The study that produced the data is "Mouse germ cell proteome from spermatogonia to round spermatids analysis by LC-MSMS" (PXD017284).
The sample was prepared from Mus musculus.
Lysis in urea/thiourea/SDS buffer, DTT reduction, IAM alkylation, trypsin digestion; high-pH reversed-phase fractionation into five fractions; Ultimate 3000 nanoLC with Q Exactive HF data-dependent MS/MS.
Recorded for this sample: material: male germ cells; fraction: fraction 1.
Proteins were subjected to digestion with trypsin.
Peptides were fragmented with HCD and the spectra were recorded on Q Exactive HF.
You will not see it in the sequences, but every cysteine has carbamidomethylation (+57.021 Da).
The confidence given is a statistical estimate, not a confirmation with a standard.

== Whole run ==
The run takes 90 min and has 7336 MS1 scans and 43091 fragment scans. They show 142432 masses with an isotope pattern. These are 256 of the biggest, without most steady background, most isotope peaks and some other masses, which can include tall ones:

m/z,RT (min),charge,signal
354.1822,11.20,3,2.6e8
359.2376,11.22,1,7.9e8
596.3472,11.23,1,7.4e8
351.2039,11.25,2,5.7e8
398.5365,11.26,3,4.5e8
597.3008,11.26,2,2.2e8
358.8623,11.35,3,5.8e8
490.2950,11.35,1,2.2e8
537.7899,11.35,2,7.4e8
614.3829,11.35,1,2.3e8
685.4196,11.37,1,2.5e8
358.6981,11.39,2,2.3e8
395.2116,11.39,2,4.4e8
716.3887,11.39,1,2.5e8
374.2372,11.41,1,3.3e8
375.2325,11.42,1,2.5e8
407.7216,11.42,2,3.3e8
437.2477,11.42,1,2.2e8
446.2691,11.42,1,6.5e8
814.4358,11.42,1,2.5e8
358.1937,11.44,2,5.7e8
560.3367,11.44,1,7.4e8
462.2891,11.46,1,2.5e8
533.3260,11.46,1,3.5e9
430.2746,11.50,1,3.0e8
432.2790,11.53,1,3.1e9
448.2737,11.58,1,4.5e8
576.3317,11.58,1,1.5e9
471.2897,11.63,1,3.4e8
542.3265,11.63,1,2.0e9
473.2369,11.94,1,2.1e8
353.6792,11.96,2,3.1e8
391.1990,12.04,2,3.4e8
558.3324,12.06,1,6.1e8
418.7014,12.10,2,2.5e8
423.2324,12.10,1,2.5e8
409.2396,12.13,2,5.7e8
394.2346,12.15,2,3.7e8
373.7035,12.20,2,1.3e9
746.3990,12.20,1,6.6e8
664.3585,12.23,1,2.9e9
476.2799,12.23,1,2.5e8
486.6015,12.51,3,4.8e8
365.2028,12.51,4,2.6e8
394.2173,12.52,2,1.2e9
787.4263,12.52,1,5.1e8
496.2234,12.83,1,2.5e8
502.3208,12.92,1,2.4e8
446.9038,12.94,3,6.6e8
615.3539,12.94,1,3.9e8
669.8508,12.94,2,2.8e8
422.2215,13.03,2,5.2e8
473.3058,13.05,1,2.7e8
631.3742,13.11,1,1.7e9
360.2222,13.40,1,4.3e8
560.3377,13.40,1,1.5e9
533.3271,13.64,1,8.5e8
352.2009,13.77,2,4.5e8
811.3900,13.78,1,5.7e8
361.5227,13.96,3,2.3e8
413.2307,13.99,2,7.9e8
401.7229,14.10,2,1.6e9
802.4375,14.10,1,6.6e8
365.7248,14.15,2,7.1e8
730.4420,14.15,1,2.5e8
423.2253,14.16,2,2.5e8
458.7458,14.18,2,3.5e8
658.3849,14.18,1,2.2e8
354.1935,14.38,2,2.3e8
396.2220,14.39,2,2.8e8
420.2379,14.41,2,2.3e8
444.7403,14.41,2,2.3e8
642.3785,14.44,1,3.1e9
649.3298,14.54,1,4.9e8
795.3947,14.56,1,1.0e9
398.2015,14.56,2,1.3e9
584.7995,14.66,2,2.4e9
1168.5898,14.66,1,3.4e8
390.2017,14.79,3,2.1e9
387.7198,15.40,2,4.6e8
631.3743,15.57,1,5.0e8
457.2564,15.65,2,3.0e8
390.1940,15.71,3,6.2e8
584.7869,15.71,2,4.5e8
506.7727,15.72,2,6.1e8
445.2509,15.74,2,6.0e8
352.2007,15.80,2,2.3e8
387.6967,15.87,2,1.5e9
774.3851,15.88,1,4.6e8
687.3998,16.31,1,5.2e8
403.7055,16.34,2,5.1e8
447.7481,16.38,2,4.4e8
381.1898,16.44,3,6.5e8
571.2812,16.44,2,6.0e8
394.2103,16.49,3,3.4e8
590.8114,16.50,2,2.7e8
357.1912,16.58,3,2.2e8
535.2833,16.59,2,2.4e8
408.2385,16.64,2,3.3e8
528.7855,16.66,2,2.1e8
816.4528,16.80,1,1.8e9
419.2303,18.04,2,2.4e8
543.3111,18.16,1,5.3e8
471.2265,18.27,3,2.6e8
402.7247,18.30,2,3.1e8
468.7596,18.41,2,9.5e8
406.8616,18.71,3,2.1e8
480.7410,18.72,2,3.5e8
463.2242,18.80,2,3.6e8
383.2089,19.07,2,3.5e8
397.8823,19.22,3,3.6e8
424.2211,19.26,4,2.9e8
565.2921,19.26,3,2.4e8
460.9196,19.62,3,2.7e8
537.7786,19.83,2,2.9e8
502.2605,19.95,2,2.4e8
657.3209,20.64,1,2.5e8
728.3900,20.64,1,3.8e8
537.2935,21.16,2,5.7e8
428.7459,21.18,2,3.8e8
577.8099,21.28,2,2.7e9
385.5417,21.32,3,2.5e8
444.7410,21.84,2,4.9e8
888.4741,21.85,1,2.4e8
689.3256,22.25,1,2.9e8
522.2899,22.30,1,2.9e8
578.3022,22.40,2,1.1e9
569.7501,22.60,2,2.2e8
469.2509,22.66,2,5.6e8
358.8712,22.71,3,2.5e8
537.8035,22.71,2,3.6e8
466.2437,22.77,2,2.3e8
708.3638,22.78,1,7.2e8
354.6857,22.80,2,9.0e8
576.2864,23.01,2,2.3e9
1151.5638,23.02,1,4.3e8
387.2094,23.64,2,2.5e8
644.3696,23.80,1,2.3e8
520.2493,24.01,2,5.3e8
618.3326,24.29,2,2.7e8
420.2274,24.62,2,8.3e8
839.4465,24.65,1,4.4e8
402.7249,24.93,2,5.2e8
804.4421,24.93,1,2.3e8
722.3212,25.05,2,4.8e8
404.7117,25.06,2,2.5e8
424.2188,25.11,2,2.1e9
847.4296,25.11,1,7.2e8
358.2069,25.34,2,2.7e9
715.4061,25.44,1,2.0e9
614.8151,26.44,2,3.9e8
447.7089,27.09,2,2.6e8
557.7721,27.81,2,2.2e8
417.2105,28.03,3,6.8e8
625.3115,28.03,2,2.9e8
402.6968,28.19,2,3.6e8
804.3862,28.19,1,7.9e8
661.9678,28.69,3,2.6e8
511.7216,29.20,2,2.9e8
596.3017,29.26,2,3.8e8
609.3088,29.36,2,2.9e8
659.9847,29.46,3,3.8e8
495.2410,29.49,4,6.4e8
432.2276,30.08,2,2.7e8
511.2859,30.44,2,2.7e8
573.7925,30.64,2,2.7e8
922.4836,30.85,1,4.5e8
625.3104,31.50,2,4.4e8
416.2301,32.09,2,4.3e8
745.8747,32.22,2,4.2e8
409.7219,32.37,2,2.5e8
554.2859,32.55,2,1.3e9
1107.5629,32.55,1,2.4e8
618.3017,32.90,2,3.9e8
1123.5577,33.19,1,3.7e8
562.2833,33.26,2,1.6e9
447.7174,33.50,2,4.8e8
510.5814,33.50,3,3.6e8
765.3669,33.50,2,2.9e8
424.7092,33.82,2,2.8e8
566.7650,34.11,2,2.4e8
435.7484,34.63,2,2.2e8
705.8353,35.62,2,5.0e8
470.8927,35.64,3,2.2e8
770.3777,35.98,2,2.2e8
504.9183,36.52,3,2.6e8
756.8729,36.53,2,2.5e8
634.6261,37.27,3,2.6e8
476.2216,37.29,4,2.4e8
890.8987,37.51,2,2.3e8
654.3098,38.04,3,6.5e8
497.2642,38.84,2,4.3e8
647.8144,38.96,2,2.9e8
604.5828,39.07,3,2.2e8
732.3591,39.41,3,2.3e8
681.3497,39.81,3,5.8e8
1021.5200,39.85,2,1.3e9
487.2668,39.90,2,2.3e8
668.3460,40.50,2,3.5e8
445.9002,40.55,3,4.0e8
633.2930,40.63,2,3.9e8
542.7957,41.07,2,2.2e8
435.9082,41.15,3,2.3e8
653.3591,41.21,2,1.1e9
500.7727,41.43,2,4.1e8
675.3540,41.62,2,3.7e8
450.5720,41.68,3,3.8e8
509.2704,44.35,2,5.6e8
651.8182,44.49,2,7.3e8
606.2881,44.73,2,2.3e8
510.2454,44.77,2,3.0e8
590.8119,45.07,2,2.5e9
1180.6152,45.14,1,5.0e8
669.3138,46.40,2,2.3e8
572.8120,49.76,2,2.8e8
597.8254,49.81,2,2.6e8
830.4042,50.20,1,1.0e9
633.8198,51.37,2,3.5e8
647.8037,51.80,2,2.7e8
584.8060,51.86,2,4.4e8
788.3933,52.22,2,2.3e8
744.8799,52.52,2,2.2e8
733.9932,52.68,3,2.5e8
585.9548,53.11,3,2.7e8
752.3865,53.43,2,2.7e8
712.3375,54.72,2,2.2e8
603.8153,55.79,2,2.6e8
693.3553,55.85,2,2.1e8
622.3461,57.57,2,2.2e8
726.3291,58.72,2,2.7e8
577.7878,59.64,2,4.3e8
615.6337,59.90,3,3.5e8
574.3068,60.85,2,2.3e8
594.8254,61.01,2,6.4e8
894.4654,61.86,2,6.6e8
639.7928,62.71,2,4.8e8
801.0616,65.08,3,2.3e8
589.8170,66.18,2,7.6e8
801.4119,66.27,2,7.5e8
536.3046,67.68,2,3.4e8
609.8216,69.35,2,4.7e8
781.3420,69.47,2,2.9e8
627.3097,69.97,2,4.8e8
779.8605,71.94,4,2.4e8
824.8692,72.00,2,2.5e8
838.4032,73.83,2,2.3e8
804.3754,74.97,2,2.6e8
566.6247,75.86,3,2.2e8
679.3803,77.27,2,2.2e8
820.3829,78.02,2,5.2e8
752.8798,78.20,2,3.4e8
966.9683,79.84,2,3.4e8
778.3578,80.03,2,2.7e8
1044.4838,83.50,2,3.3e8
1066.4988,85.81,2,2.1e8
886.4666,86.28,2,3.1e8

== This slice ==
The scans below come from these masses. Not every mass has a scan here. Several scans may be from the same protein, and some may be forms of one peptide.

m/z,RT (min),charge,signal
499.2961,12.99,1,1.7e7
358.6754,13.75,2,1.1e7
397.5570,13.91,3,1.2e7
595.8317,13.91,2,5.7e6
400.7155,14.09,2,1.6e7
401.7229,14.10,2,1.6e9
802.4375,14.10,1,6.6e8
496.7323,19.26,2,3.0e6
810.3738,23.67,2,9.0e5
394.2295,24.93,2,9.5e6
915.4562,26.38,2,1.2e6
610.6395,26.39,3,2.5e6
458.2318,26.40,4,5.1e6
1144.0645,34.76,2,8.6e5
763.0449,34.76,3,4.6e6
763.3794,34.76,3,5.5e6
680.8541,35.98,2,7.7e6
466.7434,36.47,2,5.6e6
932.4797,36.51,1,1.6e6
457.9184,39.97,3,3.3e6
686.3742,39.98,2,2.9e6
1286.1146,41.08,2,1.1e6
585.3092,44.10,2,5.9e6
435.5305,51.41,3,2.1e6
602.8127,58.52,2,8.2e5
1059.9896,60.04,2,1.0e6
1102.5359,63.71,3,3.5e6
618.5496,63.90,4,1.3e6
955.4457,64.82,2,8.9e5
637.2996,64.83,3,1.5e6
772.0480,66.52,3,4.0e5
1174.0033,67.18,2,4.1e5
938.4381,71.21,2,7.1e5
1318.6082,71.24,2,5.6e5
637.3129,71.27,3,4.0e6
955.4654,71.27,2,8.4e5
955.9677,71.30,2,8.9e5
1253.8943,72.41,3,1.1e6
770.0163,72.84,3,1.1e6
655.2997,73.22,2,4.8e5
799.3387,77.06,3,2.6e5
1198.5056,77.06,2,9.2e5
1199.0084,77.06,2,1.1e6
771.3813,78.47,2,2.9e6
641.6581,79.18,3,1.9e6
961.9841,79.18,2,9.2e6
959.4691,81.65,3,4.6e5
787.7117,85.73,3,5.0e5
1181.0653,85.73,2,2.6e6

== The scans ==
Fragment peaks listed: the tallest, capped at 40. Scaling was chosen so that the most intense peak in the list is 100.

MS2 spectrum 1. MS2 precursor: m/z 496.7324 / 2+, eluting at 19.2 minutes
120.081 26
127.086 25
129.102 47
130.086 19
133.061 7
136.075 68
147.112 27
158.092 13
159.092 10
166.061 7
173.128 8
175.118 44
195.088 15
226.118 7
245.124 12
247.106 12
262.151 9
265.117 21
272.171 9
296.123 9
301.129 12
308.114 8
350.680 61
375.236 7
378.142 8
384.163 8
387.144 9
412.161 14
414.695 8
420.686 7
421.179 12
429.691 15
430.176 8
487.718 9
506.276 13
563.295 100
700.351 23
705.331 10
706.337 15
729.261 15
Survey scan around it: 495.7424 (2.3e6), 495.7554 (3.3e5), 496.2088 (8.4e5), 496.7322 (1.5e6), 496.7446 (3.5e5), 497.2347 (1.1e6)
Candidates:
#1 EYHGMISR (confidence 0.99)
From: N-chimaerin (Chn1, Q91V57)
Fragment annotation:
y1 175.118
y2 262.151
y3 375.236
y4 506.276
y5 563.295
y6 700.351
y6^2 350.680
b3 430.176
y1-17 158.092
y2-17 245.124
b3-18 412.161
a2 265.117
internal HG 195.088
internal YH 301.129
Y immonium 136.075

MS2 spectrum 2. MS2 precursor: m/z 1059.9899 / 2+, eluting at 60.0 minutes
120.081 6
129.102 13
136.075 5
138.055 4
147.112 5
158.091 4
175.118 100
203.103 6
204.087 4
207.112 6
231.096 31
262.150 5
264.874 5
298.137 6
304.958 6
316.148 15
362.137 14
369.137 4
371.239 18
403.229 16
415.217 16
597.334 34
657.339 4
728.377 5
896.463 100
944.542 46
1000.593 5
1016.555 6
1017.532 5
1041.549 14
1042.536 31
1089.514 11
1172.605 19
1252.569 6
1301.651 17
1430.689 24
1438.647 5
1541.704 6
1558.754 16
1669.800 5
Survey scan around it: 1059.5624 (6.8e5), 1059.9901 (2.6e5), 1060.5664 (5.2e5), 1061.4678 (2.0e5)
Candidates:
#1 TEMAQQEEIYPAMPEPVR (confidence 0.99)
From: DNA topoisomerase 3-alpha (Top3a, O70157)
Fragment annotation:
y1 175.118
y3 371.239
y5 597.334
y6 728.377
y8 896.463
y10 1172.605
y11 1301.651
y12 1430.689
y13 1558.754
b2 231.096
b3 362.137
y1-17 158.091
a2 203.103
Y immonium 136.075

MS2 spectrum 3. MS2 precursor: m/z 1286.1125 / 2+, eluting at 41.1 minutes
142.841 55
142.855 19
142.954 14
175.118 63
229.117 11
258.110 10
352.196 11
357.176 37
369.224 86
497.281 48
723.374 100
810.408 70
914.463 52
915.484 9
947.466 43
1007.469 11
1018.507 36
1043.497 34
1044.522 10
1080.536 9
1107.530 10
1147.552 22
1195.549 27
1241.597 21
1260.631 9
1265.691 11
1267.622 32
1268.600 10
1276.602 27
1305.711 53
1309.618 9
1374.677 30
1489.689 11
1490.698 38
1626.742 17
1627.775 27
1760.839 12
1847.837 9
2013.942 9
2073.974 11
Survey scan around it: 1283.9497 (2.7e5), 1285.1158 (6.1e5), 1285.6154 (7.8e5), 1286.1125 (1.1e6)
Candidates:
#1 VEQLSSGLEHDNLEAHSPEQPPR picked at isotope +2 (confidence 0.99)
From: Pyridoxal-dependent decarboxylase domain-containing protein 1 (Pdxdc1, Q99K01)
Fragment annotation:
y1 175.118
y3 369.224
y4 497.281
y6 723.374
y7 810.408
y8 947.466
y9 1018.507
y10 1147.552
y11 1260.631
y12 1374.677
y13 1489.689
y14 1626.742
b2 229.117
b3 357.176
b10 1080.536
b11 1195.549
y3-17 352.196
prec-17^2 1276.602
internal EQ 258.110
y13+i 1490.698

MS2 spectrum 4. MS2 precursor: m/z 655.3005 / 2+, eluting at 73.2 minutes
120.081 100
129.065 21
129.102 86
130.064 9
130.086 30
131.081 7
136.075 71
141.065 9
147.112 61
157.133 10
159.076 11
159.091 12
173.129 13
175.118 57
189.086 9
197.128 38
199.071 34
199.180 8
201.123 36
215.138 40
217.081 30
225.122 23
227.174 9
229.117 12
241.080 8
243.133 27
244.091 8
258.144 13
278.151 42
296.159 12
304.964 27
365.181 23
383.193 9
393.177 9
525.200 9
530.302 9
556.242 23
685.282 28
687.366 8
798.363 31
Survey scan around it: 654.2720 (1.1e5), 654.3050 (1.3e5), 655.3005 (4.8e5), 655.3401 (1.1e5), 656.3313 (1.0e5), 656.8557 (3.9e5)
Candidates:
#1 [-17.0265]-QLASELEYDMK (confidence 0.99)
From: Condensin-2 complex subunit D3 (Ncapd3, Q6ZQK0)
Fragment annotation:
y1 147.112
y2 278.151
y3 393.177
y4 556.242
y5 685.282
y6 798.363
b2 225.122
b3 296.159
b4 383.193
y1-18 129.102
y1-17 130.086
b4-18 365.181
a2 197.128
Y immonium 136.075

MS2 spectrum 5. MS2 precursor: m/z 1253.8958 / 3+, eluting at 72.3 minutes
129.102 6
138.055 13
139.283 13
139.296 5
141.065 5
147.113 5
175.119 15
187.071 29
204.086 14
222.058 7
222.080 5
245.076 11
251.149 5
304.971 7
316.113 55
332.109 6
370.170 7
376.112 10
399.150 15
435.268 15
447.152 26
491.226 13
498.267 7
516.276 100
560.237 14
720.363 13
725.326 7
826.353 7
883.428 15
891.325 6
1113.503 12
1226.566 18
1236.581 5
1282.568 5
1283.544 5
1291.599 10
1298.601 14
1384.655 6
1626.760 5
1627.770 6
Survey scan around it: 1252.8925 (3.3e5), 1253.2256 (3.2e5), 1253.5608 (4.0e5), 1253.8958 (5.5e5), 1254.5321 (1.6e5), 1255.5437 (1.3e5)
Candidates:
#1 ADEMLSEDVSVEPEGDQGLESLQGKDDYGFPGSQK picked at isotope +3 (confidence 0.90)
From: Serine/threonine-protein kinase WNK1 (Wnk1, P83741)
Fragment annotation:
y1 147.113
y5 516.276
y7 720.363
y8 883.428
y12 1298.601
y15 1626.760
y23^2 1226.566
b2 187.071
b3 316.113
b4 447.152
b5 560.237
b8 891.325
y1-18 129.102
y5-18 498.267
y24-17^2 1282.568
internal DE 245.076
internal SED 332.109
internal PGSQ 370.170
internal PEGD 399.150
y15+i 1627.770

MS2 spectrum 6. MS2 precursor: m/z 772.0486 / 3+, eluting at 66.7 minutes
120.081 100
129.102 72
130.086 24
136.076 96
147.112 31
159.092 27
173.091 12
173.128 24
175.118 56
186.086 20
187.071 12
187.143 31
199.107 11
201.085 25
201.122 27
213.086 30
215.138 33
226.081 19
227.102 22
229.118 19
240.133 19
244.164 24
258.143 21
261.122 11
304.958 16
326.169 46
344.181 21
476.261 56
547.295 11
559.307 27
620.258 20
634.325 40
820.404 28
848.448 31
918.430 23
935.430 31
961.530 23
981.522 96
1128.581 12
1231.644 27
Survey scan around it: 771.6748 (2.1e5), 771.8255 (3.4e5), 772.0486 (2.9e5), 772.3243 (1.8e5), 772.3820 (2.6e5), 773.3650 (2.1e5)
Candidates:
#1 EKHEAQEQGSDILCLSLLDK picked at isotope +1 (confidence 0.90)
From: Condensin-2 complex subunit D3 (Ncapd3, Q6ZQK0)
Fragment annotation:
y1 147.112
y7 848.448
y8 961.530
b2 258.143
b11^2 620.258
y1-18 129.102
y1-17 130.086
b2-18 240.133

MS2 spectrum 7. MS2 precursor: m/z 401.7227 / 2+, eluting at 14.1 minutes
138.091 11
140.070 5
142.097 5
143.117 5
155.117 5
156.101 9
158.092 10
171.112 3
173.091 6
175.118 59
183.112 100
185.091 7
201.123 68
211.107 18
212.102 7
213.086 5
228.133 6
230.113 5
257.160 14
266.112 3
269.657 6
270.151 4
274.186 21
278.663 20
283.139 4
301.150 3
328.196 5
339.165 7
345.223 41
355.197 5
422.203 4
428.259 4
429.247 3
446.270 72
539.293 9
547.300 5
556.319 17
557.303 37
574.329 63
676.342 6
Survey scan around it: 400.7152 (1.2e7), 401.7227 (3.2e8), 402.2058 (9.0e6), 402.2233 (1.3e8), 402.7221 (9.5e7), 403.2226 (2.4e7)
Candidates:
#1 EVQTAVR (confidence 0.99)
From: H2B.U histone 2 (H2bu2, Q9D2U9) (or a close relative)
Fragment annotation:
y1 175.118
y2 274.186
y3 345.223
y4 446.270
y5 574.329
y1-17 158.092
y2-17 257.160
y3-17 328.196
y4-18 428.259
y4-17 429.247
y5-18 556.319
y5-17 557.303
y5-18^2 278.663
b2-18 211.107
b3-18 339.165
a2 201.123
internal AV-28 143.117
internal AV 171.112
internal TA 173.091
internal QT-18 212.102
internal VQ 228.133
internal QT 230.113
internal QTA-18 283.139
internal QTA 301.150

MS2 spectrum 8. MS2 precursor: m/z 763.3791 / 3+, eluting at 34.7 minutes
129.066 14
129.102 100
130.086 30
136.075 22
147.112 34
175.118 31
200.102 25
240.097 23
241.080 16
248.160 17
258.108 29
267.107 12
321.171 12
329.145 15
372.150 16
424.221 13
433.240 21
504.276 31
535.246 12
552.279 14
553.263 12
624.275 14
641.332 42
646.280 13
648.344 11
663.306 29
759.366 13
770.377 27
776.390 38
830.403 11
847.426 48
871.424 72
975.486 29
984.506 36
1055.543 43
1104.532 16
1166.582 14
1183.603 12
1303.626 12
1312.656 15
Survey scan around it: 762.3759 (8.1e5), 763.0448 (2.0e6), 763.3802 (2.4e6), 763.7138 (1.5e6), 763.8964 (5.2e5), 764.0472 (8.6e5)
Candidates:
#1 KYNEQLAQEQALTEHANATK picked at isotope +1 (confidence 0.99)
From: Condensin-2 complex subunit D3 (Ncapd3, Q6ZQK0)
Fragment annotation:
y1 147.112
y2 248.160
y4 433.240
y5 504.276
y6 641.332
y6^2 321.171
y7 770.377
y8 871.424
y9 984.506
y10 1055.543
y11 1183.603
y12 1312.656
b4 535.246
b5 663.306
b6 776.390
b7 847.426
b7^2 424.221
b8 975.486
b9 1104.532
b11 1303.626
y1-18 129.102
y1-17 130.086
y11-17 1166.582
b5-17 646.280
b6-17 759.366
b7-17 830.403
internal AQ 200.102
internal EQ-18 240.097
internal EQ 258.108
internal EH 267.107
internal AQE 329.145
internal NEQ 372.150
Y immonium 136.075

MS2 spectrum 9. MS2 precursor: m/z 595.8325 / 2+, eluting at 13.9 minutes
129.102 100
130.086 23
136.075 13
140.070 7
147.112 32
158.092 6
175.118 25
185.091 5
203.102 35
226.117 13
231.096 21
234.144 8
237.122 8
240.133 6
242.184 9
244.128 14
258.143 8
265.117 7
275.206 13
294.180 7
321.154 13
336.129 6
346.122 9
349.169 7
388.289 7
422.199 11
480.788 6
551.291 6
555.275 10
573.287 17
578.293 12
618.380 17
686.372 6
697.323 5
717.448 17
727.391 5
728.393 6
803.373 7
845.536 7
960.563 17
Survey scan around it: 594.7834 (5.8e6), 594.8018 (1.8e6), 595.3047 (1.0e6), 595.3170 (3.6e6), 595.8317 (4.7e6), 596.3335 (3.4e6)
Candidates:
#1 TEDKVTELKK (confidence 0.99)
From: Serine/threonine-protein kinase WNK1 (Wnk1, P83741)
Fragment annotation:
y1 147.112
y2 275.206
y3 388.289
y5 618.380
y6 717.448
y7 845.536
y8 960.563
y8^2 480.788
b2 231.096
b3 346.122
b5 573.287
b7 803.373
y1-18 129.102
y1-17 130.086
b5-18 555.275
a2 203.102
internal LK 242.184
internal DK 244.128

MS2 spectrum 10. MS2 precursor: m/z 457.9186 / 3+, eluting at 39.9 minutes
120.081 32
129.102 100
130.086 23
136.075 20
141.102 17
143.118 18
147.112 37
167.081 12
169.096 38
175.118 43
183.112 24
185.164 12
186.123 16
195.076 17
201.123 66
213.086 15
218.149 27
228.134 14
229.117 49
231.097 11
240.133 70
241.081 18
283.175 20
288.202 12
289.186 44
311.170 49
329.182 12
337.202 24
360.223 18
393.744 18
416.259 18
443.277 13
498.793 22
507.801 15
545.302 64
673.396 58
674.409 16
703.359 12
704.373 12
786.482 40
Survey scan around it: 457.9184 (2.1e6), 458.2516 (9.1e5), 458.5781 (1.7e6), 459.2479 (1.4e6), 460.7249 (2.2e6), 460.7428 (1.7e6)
Candidates:
#1 EEVEVLKEQIR (confidence 0.99)
From: Isoform 3 of TSC22 domain family protein 3 (Tsc22d3, Q9Z2S7-3) (or a close relative)
Fragment annotation:
y1 175.118
y2 288.202
y3 416.259
y4 545.302
y5 673.396
y5^2 337.202
y6 786.482
y6^2 393.744
y7^2 443.277
y8^2 507.801
y8-18^2 498.793
b2-18 241.081
a2 231.097

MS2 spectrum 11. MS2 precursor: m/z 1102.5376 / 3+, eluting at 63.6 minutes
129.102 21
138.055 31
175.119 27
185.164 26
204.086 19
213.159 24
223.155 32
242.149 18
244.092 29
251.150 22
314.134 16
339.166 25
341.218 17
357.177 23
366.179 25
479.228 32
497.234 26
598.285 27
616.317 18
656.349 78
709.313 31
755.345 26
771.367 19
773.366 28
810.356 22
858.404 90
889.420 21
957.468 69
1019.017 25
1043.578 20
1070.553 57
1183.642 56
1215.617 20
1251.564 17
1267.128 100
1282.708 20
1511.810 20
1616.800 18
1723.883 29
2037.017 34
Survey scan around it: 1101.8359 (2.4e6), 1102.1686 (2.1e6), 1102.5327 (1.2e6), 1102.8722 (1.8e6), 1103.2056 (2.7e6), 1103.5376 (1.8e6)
Candidates:
#1 VLQDSETPGPSSAPDTPDTGAVLLVSDGTHSVR (confidence 0.90)
From: Adrenocortical dysplasia protein (Acd, Q5EE38)
Fragment annotation:
y1 175.119
y6 656.349
y7 771.367
y8 858.404
y9 957.468
y10 1070.553
y11 1183.642
y12 1282.708
y15 1511.810
y17 1723.883
y20 2037.017
y20^2 1019.017
y26^2 1267.128
b2 213.159
b3 341.218
b7 773.366
b7-18 755.345
a2 185.164
internal LQ 242.149
internal QD 244.092
internal PDT 314.134
internal PGPS 339.166
internal LQD 357.177
internal PGPSSA 497.234

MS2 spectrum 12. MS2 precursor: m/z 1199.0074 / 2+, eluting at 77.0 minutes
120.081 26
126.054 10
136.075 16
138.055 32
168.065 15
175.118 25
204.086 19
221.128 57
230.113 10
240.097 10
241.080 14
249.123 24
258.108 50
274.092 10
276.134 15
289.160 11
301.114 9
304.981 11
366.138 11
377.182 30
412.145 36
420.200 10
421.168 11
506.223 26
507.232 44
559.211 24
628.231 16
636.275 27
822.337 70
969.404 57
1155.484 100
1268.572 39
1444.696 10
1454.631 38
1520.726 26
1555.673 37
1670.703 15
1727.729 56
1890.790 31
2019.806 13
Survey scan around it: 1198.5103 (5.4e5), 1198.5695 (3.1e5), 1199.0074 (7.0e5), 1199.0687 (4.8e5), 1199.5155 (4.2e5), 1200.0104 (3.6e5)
Candidates:
#1 TFQEYGDTGEIWFGEESMNR picked at isotope +1 (confidence 0.99)
From: EEF1A lysine methyltransferase 2 (Eef1akmt2, Q9D853)
Fragment annotation:
y1 175.118
y2 289.160
y3 420.200
y4 507.232
y5 636.275
y7 822.337
y8 969.404
y9 1155.484
y10 1268.572
y12 1454.631
y13 1555.673
y14 1670.703
y15 1727.729
y16 1890.790
b2 249.123
b3 377.182
b4 506.223
a2 221.128
internal QE-28 230.113
internal QE-18 240.097
internal QE 258.108
internal FQ 276.134
internal QEY 421.168
F immonium 120.081
Y immonium 136.075

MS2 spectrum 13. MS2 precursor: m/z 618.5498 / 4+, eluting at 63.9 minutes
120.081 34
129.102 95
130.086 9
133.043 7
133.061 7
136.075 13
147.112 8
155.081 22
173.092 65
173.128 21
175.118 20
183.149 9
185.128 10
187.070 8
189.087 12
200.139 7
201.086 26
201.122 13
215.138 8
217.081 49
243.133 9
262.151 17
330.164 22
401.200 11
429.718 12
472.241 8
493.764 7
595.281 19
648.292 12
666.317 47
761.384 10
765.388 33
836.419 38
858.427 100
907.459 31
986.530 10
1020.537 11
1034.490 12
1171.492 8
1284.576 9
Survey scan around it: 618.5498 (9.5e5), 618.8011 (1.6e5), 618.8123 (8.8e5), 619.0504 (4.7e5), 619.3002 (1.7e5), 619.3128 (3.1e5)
Candidates:
#1 AEGGTGEEHDLFAGLKPLEQESR picked at isotope +1 (confidence 0.90)
From: Zinc finger SWIM domain-containing protein 8 (Zswim8, Q3UHH1)
Fragment annotation:
y1 175.118
y2 262.151
y5 648.292
y7 858.427
y7^2 429.718
y8 986.530
y8^2 493.764
b2 201.086
a2 173.092
F immonium 120.081

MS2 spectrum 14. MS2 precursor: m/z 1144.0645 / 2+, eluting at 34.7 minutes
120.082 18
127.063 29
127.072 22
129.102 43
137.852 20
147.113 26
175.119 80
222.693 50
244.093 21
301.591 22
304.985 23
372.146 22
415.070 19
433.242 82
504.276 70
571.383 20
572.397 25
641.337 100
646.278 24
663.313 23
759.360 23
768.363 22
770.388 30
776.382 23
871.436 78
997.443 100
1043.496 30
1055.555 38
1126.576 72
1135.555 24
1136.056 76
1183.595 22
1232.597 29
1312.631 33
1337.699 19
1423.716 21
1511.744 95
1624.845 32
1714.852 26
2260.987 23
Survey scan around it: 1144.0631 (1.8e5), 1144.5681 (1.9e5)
Candidates:
#1 KYNEQLAQEQALTEHANATK (confidence 0.99)
From: Condensin-2 complex subunit D3 (Ncapd3, Q6ZQK0)
Fragment annotation:
y1 147.113
y4 433.242
y5 504.276
y6 641.337
y7 770.388
y8 871.436
y10 1055.555
y11 1183.595
y12 1312.631
y14 1511.744
y15 1624.845
b5 663.313
b6 776.382
b10 1232.597
y1-18 129.102
b5-17 646.278
b6-17 759.360
prec-17^2 1135.555
internal NE 244.093

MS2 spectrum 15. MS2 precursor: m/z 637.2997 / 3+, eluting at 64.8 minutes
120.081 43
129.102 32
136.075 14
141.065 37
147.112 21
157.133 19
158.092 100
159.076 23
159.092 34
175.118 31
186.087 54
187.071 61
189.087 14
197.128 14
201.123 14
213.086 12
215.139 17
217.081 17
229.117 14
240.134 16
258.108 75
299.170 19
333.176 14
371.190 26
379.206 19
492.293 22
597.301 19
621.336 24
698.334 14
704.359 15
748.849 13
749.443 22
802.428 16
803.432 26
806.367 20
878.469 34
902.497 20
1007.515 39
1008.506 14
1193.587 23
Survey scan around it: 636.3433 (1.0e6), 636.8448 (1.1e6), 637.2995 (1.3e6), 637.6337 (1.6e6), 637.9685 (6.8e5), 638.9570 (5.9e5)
Candidates:
#1 NAIDTSDWEEKELGFR (confidence 0.99)
From: Adrenocortical dysplasia protein (Acd, Q5EE38)
Fragment annotation:
y1 175.118
y3 379.206
y4 492.293
y5 621.336
y7 878.469
y8 1007.515
y9 1193.587
y9^2 597.301
y11^2 698.334
y12^2 748.849
y13^2 806.367
b2 186.087
b3 299.170
a2 158.092
internal TS 189.087
internal ID-28 201.123
internal DT 217.081
internal ID 229.117
F immonium 120.081
W immonium 159.092
Likely co-fragmented peptide: DAALVVAEAVADK (2+, m/z 636.34): y1 147.112, b2 187.071, b3 258.108, y3 333.176, b4 371.190, y8 802.428

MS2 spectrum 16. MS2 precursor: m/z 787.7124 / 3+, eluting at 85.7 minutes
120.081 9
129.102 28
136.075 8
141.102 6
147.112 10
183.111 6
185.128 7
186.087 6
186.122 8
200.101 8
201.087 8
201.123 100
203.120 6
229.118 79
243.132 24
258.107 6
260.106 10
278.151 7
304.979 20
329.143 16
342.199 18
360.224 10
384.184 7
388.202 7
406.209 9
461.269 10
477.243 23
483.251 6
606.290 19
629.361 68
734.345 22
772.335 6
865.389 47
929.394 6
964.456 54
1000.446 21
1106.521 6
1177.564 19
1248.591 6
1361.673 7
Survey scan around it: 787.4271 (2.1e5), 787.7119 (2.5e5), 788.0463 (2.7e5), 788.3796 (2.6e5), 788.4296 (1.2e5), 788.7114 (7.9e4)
Candidates:
#1 DLLEEDDVALANVVMQEAQMK (confidence 0.99)
From: Condensin-2 complex subunit D3 (Ncapd3, Q6ZQK0)
Fragment annotation:
y1 147.112
y2 278.151
y3 406.209
y4 477.243
y5 606.290
y6 734.345
y7 865.389
y8 964.456
y10 1177.564
y11 1248.591
y12 1361.673
b2 229.118
b3 342.199
b8 929.394
b9 1000.446
y1-18 129.102
y3-18 388.202
a2 201.123
internal AL 185.128
internal AN 186.087
internal AQ 200.101
internal EA 201.087
internal LE 243.132
internal QE 258.107
internal MQ 260.106
internal QEA 329.143

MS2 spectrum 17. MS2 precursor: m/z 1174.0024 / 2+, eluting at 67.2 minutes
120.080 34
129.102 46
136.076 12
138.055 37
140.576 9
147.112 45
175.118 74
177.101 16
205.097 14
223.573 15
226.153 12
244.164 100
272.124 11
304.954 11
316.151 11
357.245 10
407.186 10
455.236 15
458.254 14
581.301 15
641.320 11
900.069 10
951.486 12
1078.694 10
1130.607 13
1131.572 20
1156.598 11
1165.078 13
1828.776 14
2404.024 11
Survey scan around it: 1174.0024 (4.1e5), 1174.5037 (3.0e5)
Candidates: unidentified

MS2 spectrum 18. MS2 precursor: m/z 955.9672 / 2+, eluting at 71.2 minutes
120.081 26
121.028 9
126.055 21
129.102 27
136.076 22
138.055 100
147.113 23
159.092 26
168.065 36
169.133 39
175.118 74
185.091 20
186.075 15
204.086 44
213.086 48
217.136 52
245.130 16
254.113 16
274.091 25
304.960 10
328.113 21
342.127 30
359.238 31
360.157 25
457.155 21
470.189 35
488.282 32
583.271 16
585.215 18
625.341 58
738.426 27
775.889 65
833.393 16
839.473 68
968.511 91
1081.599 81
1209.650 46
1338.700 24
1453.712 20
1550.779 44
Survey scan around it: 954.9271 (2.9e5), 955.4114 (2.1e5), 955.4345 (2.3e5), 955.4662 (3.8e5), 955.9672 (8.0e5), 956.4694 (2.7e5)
Candidates:
#1 IMDPDEQLETLHEALR picked at isotope +1 (confidence 0.99)
From: N-chimaerin (Chn1, Q91V57)
Fragment annotation:
y1 175.118
y3 359.238
y4 488.282
y5 625.341
y6 738.426
y7 839.473
y8 968.511
y9 1081.599
y10 1209.650
y11 1338.700
y12 1453.712
y13 1550.779
y13^2 775.889
y14^2 833.393
b2 245.130
b3 360.157
a2 217.136
internal DP-28 185.091
internal DP 213.086
internal DPD 328.113
internal PDE 342.127
internal DPDE 457.155
internal PDEQ 470.189
internal PDEQL 583.271

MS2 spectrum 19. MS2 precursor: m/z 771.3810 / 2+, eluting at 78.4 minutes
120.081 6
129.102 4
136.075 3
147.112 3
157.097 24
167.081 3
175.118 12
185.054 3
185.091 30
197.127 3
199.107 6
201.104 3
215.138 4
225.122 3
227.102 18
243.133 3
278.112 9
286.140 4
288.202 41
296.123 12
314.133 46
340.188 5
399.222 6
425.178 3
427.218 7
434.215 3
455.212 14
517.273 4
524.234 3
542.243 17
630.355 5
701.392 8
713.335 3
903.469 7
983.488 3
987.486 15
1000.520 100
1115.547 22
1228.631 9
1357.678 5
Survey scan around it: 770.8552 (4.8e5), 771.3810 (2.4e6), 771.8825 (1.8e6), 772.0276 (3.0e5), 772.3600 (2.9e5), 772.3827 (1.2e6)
Candidates:
#1 SPELDPMAALNDIR (confidence 0.99)
From: N-chimaerin (Chn1, Q91V57)
Fragment annotation:
y1 175.118
y2 288.202
y4 517.273
y5 630.355
y6 701.392
y8 903.469
y9 1000.520
y10 1115.547
y11 1228.631
y12 1357.678
b2 185.091
b3 314.133
b4 427.218
b5 542.243
y9-17 983.488
b2-18 167.081
b3-18 296.123
b5-18 524.234
a2 157.097
a3 286.140
a4 399.222
internal PE-28 199.107
internal EL-28 215.138
internal EL-18 225.122
internal PE 227.102
internal EL 243.133
internal PEL 340.188
internal PELD 455.212

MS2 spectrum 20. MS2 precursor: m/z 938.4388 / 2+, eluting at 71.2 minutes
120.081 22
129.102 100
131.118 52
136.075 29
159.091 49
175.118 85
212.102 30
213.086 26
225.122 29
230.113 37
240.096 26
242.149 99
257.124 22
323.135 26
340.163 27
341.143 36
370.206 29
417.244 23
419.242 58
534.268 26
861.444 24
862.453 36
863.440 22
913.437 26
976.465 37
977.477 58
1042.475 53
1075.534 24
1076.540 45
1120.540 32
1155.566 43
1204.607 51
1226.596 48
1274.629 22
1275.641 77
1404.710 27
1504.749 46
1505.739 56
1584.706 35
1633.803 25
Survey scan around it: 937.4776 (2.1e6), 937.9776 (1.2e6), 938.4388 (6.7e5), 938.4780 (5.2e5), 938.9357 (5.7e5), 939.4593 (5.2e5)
Candidates:
#1 YKDNEAIEFSFDLER (confidence 0.98)
From: Serine/threonine-protein kinase WNK1 (Wnk1, P83741)
Fragment annotation:
y1 175.118
y3 417.244
y7 913.437
y8 1042.475
y9 1155.566
y10 1226.596
y13 1584.706
F immonium 120.081
Y immonium 136.075
Likely co-fragmented peptide: LQQTQAQVDEVVDIMR (2+, m/z 936.98): b2 242.149, b3 370.206, y3 419.242, y4 534.268, y7 861.444, y8 976.465, y9 1075.534, y11 1274.629

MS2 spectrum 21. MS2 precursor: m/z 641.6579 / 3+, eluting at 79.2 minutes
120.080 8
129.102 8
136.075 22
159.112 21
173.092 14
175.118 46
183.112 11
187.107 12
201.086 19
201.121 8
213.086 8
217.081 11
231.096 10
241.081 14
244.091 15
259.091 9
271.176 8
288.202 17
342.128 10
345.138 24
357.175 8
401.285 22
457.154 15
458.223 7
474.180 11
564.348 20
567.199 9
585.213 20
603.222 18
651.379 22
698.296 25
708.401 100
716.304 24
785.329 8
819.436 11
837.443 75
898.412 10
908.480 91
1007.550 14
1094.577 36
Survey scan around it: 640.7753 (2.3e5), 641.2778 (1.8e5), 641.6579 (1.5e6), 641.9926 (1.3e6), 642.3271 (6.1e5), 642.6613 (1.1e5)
Candidates:
#1 EETDQLLSVAEGSYLIR (confidence 0.99)
From: N-chimaerin (Chn1, Q91V57)
Fragment annotation:
y1 175.118
y2 288.202
y3 401.285
y4 564.348
y5 651.379
y6 708.401
y7 837.443
y8 908.480
y9 1007.550
y10 1094.577
b2 259.091
b5 603.222
b6 716.304
y2-17 271.176
y7-18 819.436
b2-18 241.081
b3-18 342.128
b4-18 457.154
b5-18 585.213
b6-18 698.296
b8-18 898.412
a2 231.096
internal SV-28 159.112
internal AE-28 173.092
internal LS-18 183.112
internal SV 187.107
internal AE 201.086
internal LS 201.121
internal TD 217.081
internal DQ 244.091
internal TDQ 345.138
internal DQL 357.175
internal TDQL 458.223
internal ETDQ 474.180
Y immonium 136.075

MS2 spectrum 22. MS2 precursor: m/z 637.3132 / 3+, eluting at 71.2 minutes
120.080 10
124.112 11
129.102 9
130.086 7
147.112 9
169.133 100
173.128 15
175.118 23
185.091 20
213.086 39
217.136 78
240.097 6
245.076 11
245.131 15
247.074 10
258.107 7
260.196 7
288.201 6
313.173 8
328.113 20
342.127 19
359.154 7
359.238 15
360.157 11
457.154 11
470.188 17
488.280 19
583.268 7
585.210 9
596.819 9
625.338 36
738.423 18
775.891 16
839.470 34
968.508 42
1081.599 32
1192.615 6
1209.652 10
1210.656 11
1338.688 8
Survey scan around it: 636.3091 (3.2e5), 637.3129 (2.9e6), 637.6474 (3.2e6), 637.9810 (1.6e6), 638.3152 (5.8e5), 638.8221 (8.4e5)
Candidates:
#1 IMDPDEQLETLHEALR (confidence 0.99)
From: N-chimaerin (Chn1, Q91V57)
Fragment annotation:
y1 175.118
y2 288.201
y3 359.238
y4 488.280
y5 625.338
y5^2 313.173
y6 738.423
y7 839.470
y8 968.508
y9 1081.599
y10 1209.652
y11 1338.688
y13^2 775.891
b2 245.131
b3 360.157
y10-17^2 596.819
a2 217.136
internal DP-28 185.091
internal DP 213.086
internal EQ-18 240.097
internal DE 245.076
internal MD 247.074
internal EQ 258.107
internal DPD 328.113
internal PDE 342.127
internal DPDE 457.154
internal PDEQ 470.188
internal PDEQL 583.268
y10+i 1210.656

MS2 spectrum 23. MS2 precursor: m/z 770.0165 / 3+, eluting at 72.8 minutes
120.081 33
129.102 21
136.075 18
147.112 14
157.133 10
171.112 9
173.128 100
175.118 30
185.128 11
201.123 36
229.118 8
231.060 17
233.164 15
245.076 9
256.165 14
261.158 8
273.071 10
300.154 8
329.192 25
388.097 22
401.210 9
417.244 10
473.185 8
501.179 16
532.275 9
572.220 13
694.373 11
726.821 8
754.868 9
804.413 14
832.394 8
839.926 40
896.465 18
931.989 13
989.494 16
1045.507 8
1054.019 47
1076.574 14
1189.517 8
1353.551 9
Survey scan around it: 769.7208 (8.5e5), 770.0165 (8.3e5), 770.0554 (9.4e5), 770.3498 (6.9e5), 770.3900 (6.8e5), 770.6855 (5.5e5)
Candidates:
#1 FLSLSAAEGNEGGQDNWDLER (confidence 0.90)
From: Lysine-specific demethylase 3A (Kdm3a, Q6PCM1)
Fragment annotation:
y1 175.118
y3 417.244
y4 532.275
y6 832.394
y10 1189.517
b2 261.158
a2 233.164
F immonium 120.081

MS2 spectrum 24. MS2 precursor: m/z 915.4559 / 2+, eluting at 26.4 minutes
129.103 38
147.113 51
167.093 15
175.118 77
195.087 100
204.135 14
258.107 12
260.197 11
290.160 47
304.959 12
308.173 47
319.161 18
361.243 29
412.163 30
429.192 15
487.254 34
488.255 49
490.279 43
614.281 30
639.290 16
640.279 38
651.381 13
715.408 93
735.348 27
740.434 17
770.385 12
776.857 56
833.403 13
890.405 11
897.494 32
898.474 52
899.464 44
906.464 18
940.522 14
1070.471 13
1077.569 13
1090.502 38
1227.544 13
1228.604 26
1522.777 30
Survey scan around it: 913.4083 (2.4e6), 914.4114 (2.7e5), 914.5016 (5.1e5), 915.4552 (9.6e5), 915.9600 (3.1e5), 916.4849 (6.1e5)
Candidates:
#1 HGIGTDATHAEHIETIK (confidence 0.99)
From: DNA topoisomerase 3-alpha (Top3a, O70157)
Fragment annotation:
y1 147.113
y2 260.197
y3 361.243
y4 490.279
y6 740.434
y8 940.522
y9 1077.569
y14 1522.777
b2 195.087
b3 308.173
b9 890.405
b11 1090.502
b12 1227.544
b12^2 614.281
b14^2 735.348
y1-18 129.103
b3-18 290.160
b15-18^2 776.857
b16-18^2 833.403
a2 167.093
prec-18^2 906.464

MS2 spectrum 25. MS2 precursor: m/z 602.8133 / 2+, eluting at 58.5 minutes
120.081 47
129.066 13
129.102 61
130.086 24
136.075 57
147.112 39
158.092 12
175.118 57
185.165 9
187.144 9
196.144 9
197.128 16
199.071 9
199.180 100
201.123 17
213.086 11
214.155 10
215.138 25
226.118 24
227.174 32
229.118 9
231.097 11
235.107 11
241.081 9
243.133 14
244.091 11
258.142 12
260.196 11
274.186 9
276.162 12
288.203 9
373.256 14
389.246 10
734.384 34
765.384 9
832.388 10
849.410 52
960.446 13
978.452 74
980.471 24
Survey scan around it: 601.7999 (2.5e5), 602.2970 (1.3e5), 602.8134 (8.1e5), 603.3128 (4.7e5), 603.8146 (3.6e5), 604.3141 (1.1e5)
Candidates:
#1 LLEN[+0.9840]MTEVVR (confidence 0.99)
From: Pyridoxal-dependent decarboxylase domain-containing protein 1 (Pdxdc1, Q99K01)
Fragment annotation:
y1 175.118
y2 274.186
y3 373.256
y6 734.384
y7 849.410
y8 978.452
b2 227.174
y1-17 158.092
y8-18 960.446
a2 199.180
internal EV-28 201.123
internal TE-18 213.086
internal LE-28 215.138
internal EV 229.118
internal TE 231.097
internal LE 243.133

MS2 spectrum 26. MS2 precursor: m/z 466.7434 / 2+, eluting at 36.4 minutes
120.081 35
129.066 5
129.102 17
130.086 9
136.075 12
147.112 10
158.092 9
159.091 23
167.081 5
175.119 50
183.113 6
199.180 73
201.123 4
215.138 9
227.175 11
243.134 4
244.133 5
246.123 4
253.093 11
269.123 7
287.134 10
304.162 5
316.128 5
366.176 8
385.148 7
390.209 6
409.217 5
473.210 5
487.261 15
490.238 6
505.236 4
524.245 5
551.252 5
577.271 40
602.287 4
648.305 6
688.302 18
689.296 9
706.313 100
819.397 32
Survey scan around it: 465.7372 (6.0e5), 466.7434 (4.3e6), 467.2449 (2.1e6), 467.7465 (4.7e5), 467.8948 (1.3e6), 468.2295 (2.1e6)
Candidates:
#1 IIESWER (confidence 0.99)
From: Condensin-2 complex subunit D3 (Ncapd3, Q6ZQK0)
Fragment annotation:
y1 175.119
y2 304.162
y3 490.238
y4 577.271
y5 706.313
y6 819.397
b2 227.175
y1-17 158.092
y2-17 287.134
y3-17 473.210
y5-18 688.302
a2 199.180
internal IE-28 215.138
internal IE 243.134
internal WE 316.128
W immonium 159.091

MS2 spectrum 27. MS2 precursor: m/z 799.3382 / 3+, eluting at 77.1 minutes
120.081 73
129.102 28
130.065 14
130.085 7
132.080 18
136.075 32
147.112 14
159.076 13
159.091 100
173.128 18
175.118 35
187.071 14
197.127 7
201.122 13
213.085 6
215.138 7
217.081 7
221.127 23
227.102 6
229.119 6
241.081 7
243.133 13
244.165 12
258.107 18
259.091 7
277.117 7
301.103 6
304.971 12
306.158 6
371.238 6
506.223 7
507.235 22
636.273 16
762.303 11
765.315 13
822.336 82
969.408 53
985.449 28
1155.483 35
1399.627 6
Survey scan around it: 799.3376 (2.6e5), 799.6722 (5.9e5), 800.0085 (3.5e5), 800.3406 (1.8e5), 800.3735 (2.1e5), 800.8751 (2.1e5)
Candidates:
#1 TFQEYGDTGEIWFGEESMNR (confidence 0.90)
From: EEF1A lysine methyltransferase 2 (Eef1akmt2, Q9D853)
Fragment annotation:
y1 175.118
y4 507.235
y5 636.273
y6 765.315
y7 822.336
y8 969.408
y9 1155.483
b4 506.223
a2 221.127
internal TG 159.076
internal GE 187.071
internal EI-28 215.138
internal DT 217.081
internal EE-18 241.081
internal EI 243.133
internal QE 258.107
internal EE 259.091
F immonium 120.081
Y immonium 136.075
W immonium 159.091

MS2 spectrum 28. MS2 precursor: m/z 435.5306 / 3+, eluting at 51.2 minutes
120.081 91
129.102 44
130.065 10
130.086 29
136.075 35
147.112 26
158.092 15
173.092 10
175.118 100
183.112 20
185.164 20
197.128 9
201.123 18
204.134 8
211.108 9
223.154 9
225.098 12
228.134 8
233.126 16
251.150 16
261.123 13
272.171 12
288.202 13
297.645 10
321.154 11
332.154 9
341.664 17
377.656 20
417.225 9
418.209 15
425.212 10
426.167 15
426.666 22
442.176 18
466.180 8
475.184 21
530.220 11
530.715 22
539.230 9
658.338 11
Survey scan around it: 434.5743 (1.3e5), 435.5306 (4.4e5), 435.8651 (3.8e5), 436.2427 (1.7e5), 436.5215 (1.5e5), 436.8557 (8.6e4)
Candidates: not identified

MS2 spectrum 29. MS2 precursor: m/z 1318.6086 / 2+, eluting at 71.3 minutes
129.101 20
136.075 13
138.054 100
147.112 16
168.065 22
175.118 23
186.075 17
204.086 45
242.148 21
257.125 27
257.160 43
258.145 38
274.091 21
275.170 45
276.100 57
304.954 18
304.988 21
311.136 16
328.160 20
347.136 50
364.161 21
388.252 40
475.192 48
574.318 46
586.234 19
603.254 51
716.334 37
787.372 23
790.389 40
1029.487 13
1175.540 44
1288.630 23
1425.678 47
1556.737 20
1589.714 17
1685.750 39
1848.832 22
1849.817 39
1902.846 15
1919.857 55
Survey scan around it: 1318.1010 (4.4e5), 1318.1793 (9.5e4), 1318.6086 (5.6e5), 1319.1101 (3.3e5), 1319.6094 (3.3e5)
Candidates:
#1 SGMAQQIAYEMHLEQQSEGELQK picked at isotope +1 (confidence 0.99)
From: Ral GTPase-activating protein subunit beta (Ralgapb, Q8BQZ4)
Fragment annotation:
y1 147.112
y2 275.170
y3 388.252
y5 574.318
y7 790.389
y10 1175.540
y11 1288.630
y12 1425.678
y13 1556.737
y14 1685.750
y15 1848.832
y16 1919.857
b3 276.100
b4 347.136
b5 475.192
b6 603.254
b7 716.334
b8 787.372
b14 1589.714
y1-18 129.101
y2-18 257.160
y2-17 258.145
y9-17 1029.487
y16-17 1902.846
b6-17 586.234
internal QI 242.148
internal AQQ 328.160
Y immonium 136.075

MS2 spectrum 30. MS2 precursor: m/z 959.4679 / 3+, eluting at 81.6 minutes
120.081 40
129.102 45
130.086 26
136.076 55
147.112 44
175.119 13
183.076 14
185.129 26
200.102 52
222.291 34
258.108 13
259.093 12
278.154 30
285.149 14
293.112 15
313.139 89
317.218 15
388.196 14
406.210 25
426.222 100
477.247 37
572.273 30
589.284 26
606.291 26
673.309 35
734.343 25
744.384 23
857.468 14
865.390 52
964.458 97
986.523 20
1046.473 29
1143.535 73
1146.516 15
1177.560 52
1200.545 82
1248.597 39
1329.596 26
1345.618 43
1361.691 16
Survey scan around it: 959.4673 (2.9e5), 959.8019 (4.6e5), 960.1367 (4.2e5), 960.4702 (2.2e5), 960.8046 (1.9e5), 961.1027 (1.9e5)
Relative to scan 16, this peptide measures about 515.27 Da heavier. Shared peaks include that scan's y4, y5, y6, y7, y8, y10, y11 and y12. Shifted by that mass: scan 16's b2 to 744.384 (b7 here), b3 to 857.468 (b8 here).
Candidates:
#1 AQTSKDLLEEDDVALANVVMQEAQMK (confidence 0.99)
From: Condensin-2 complex subunit D3 (Ncapd3, Q6ZQK0)
Fragment annotation:
y1 147.112
y2 278.154
y3 406.210
y4 477.247
y5 606.291
y6 734.343
y7 865.390
y8 964.458
y10 1177.560
y10^2 589.284
y11 1248.597
y12 1361.691
b2 200.102
b7 744.384
b8 857.468
b9 986.523
b12 1345.618
b12^2 673.309
y1-18 129.102
y1-17 130.086
b2-17 183.076
internal AL 185.129
internal QE 258.108
internal EE 259.093

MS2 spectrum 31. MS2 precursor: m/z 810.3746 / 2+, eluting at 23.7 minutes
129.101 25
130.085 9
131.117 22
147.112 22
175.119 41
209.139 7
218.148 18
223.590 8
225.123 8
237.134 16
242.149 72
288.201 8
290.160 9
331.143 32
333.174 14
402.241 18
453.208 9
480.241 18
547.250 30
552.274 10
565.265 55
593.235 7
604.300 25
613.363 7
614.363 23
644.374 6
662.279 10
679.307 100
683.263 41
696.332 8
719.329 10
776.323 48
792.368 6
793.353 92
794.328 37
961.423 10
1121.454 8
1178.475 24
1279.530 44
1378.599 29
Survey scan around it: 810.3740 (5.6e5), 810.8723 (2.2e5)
Candidates:
#1 IQVTGCNQDSDVQR (confidence 0.99)
From: Adrenocortical dysplasia protein (Acd, Q5EE38)
Fragment annotation:
y1 175.119
y3 402.241
y5 604.300
y6 719.329
y8 961.423
y9 1121.454
y10 1178.475
y11 1279.530
y12 1378.599
b2 242.149
b2-17 225.123

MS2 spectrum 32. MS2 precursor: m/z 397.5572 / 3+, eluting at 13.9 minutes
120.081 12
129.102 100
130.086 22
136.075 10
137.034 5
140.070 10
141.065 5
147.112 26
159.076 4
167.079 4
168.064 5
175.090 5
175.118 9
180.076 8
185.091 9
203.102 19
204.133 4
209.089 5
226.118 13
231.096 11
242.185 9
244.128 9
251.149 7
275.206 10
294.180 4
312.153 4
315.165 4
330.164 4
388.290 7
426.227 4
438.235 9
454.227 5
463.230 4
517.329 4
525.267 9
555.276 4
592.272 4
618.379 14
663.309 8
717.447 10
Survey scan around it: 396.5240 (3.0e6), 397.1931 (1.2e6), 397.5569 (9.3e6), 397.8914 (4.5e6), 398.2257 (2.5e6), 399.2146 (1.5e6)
Same neutral mass as scan 9, in a different charge state and at about the same time. Shared peaks include that scan's b2, y1, y2, y3, y5 and y6.
Candidates:
#1 TEDKVTELKK (confidence 0.99)
From: Serine/threonine-protein kinase WNK1 (Wnk1, P83741)
Fragment annotation:
y1 147.112
y2 275.206
y3 388.290
y4 517.329
y5 618.379
y6 717.447
b2 231.096
y1-18 129.102
y1-17 130.086
b5-18 555.276
a2 203.102
internal VTE-18 312.153
internal VTE 330.164

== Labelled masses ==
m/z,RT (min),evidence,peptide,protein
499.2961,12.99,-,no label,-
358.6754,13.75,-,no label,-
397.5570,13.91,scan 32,TEDKVTELKK,Wnk1
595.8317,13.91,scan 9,TEDKVTELKK,Wnk1
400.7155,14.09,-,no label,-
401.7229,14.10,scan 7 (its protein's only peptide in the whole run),EVQTAVR,H2bu2 (or a close relative) (rests on one peptide)
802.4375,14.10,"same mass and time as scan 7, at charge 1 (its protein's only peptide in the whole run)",EVQTAVR,H2bu2 (or a close relative) (rests on one peptide)
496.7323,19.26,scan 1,EYHGMISR,Chn1
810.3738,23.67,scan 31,IQVTGCNQDSDVQR,Acd
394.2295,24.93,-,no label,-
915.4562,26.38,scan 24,HGIGTDATHAEHIETIK,Top3a
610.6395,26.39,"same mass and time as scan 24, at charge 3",HGIGTDATHAEHIETIK,Top3a
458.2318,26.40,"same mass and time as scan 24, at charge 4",HGIGTDATHAEHIETIK,Top3a
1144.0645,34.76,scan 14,KYNEQLAQEQALTEHANATK,Ncapd3
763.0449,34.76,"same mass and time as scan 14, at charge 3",KYNEQLAQEQALTEHANATK,Ncapd3
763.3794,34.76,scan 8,KYNEQLAQEQALTEHANATK picked at isotope +1,Ncapd3
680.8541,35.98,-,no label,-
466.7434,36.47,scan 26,IIESWER,Ncapd3
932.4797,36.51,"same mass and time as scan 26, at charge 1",IIESWER,Ncapd3
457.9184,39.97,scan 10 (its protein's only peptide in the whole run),EEVEVLKEQIR,Tsc22d3 (or a close relative) (rests on one peptide)
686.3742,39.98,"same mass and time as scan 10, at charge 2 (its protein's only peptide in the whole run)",EEVEVLKEQIR,Tsc22d3 (or a close relative) (rests on one peptide)
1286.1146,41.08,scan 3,VEQLSSGLEHDNLEAHSPEQPPR picked at isotope +2,Pdxdc1
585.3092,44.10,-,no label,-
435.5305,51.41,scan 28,no label,-
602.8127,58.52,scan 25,LLEN[+0.9840]MTEVVR,Pdxdc1
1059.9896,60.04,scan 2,TEMAQQEEIYPAMPEPVR,Top3a
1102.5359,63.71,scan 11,VLQDSETPGPSSAPDTPDTGAVLLVSDGTHSVR,Acd
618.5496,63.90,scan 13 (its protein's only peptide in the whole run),AEGGTGEEHDLFAGLKPLEQESR picked at isotope +1,Zswim8 (rests on one peptide)
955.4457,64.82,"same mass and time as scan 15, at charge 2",NAIDTSDWEEKELGFR,Acd
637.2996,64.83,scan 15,NAIDTSDWEEKELGFR,Acd
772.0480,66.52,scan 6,EKHEAQEQGSDILCLSLLDK picked at isotope +1,Ncapd3
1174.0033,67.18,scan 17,no label,-
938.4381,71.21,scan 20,YKDNEAIEFSFDLER,Wnk1
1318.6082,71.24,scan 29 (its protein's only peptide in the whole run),SGMAQQIAYEMHLEQQSEGELQK picked at isotope +1,Ralgapb (rests on one peptide)
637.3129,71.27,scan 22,IMDPDEQLETLHEALR,Chn1
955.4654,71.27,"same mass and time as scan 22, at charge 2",IMDPDEQLETLHEALR,Chn1
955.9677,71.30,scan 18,IMDPDEQLETLHEALR picked at isotope +1,Chn1
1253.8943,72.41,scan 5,ADEMLSEDVSVEPEGDQGLESLQGKDDYGFPGSQK picked at isotope +3,Wnk1
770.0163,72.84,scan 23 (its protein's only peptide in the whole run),FLSLSAAEGNEGGQDNWDLER,Kdm3a (rests on one peptide)
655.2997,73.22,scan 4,[-17.0265]-QLASELEYDMK,Ncapd3
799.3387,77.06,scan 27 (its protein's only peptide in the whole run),TFQEYGDTGEIWFGEESMNR,Eef1akmt2 (rests on one peptide)
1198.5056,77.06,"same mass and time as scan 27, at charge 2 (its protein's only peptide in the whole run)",TFQEYGDTGEIWFGEESMNR,Eef1akmt2 (rests on one peptide)
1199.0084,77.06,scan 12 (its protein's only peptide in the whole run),TFQEYGDTGEIWFGEESMNR picked at isotope +1,Eef1akmt2 (rests on one peptide)
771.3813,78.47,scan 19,SPELDPMAALNDIR,Chn1
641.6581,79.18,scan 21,EETDQLLSVAEGSYLIR,Chn1
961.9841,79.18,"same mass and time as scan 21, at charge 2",EETDQLLSVAEGSYLIR,Chn1
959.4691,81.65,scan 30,AQTSKDLLEEDDVALANVVMQEAQMK,Ncapd3
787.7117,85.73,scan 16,DLLEEDDVALANVVMQEAQMK,Ncapd3
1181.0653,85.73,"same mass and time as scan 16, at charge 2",DLLEEDDVALANVVMQEAQMK,Ncapd3

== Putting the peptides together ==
- Scans 1, 18, 19, 21 and 22: 4 peptides of N-chimaerin (Chn1, Q91V57). These scans cover residues 49-73, 369-384 and 429-442 of its 459 residues.
- Scans 2 and 24: 2 peptides of DNA topoisomerase 3-alpha (Top3a, O70157). These scans cover residues 530-546 and 639-656 of its 1003 residues.
- Scans 3 and 25: 2 peptides of Pyridoxal-dependent decarboxylase domain-containing protein 1 (Pdxdc1, Q99K01). These scans cover residues 605-614 and 732-754 of its 787 residues.
- Scans 4, 6, 8, 14, 16, 26 and 30: 6 peptides of Condensin-2 complex subunit D3 (Ncapd3, Q6ZQK0). These scans cover residues 732-738, 1156-1181, 1241-1271 and 1451-1470 of its 1506 residues.
- Scans 5, 9, 20 and 32: 3 peptides of Serine/threonine-protein kinase WNK1 (Wnk1, P83741). These scans cover residues 516-530, 1183-1217 and 1958-1967 of its 2377 residues.
- Scans 11, 15 and 31: 3 peptides of Adrenocortical dysplasia protein (Acd, Q5EE38). These scans cover residues 34-66, 72-87 and 131-144 of its 416 residues.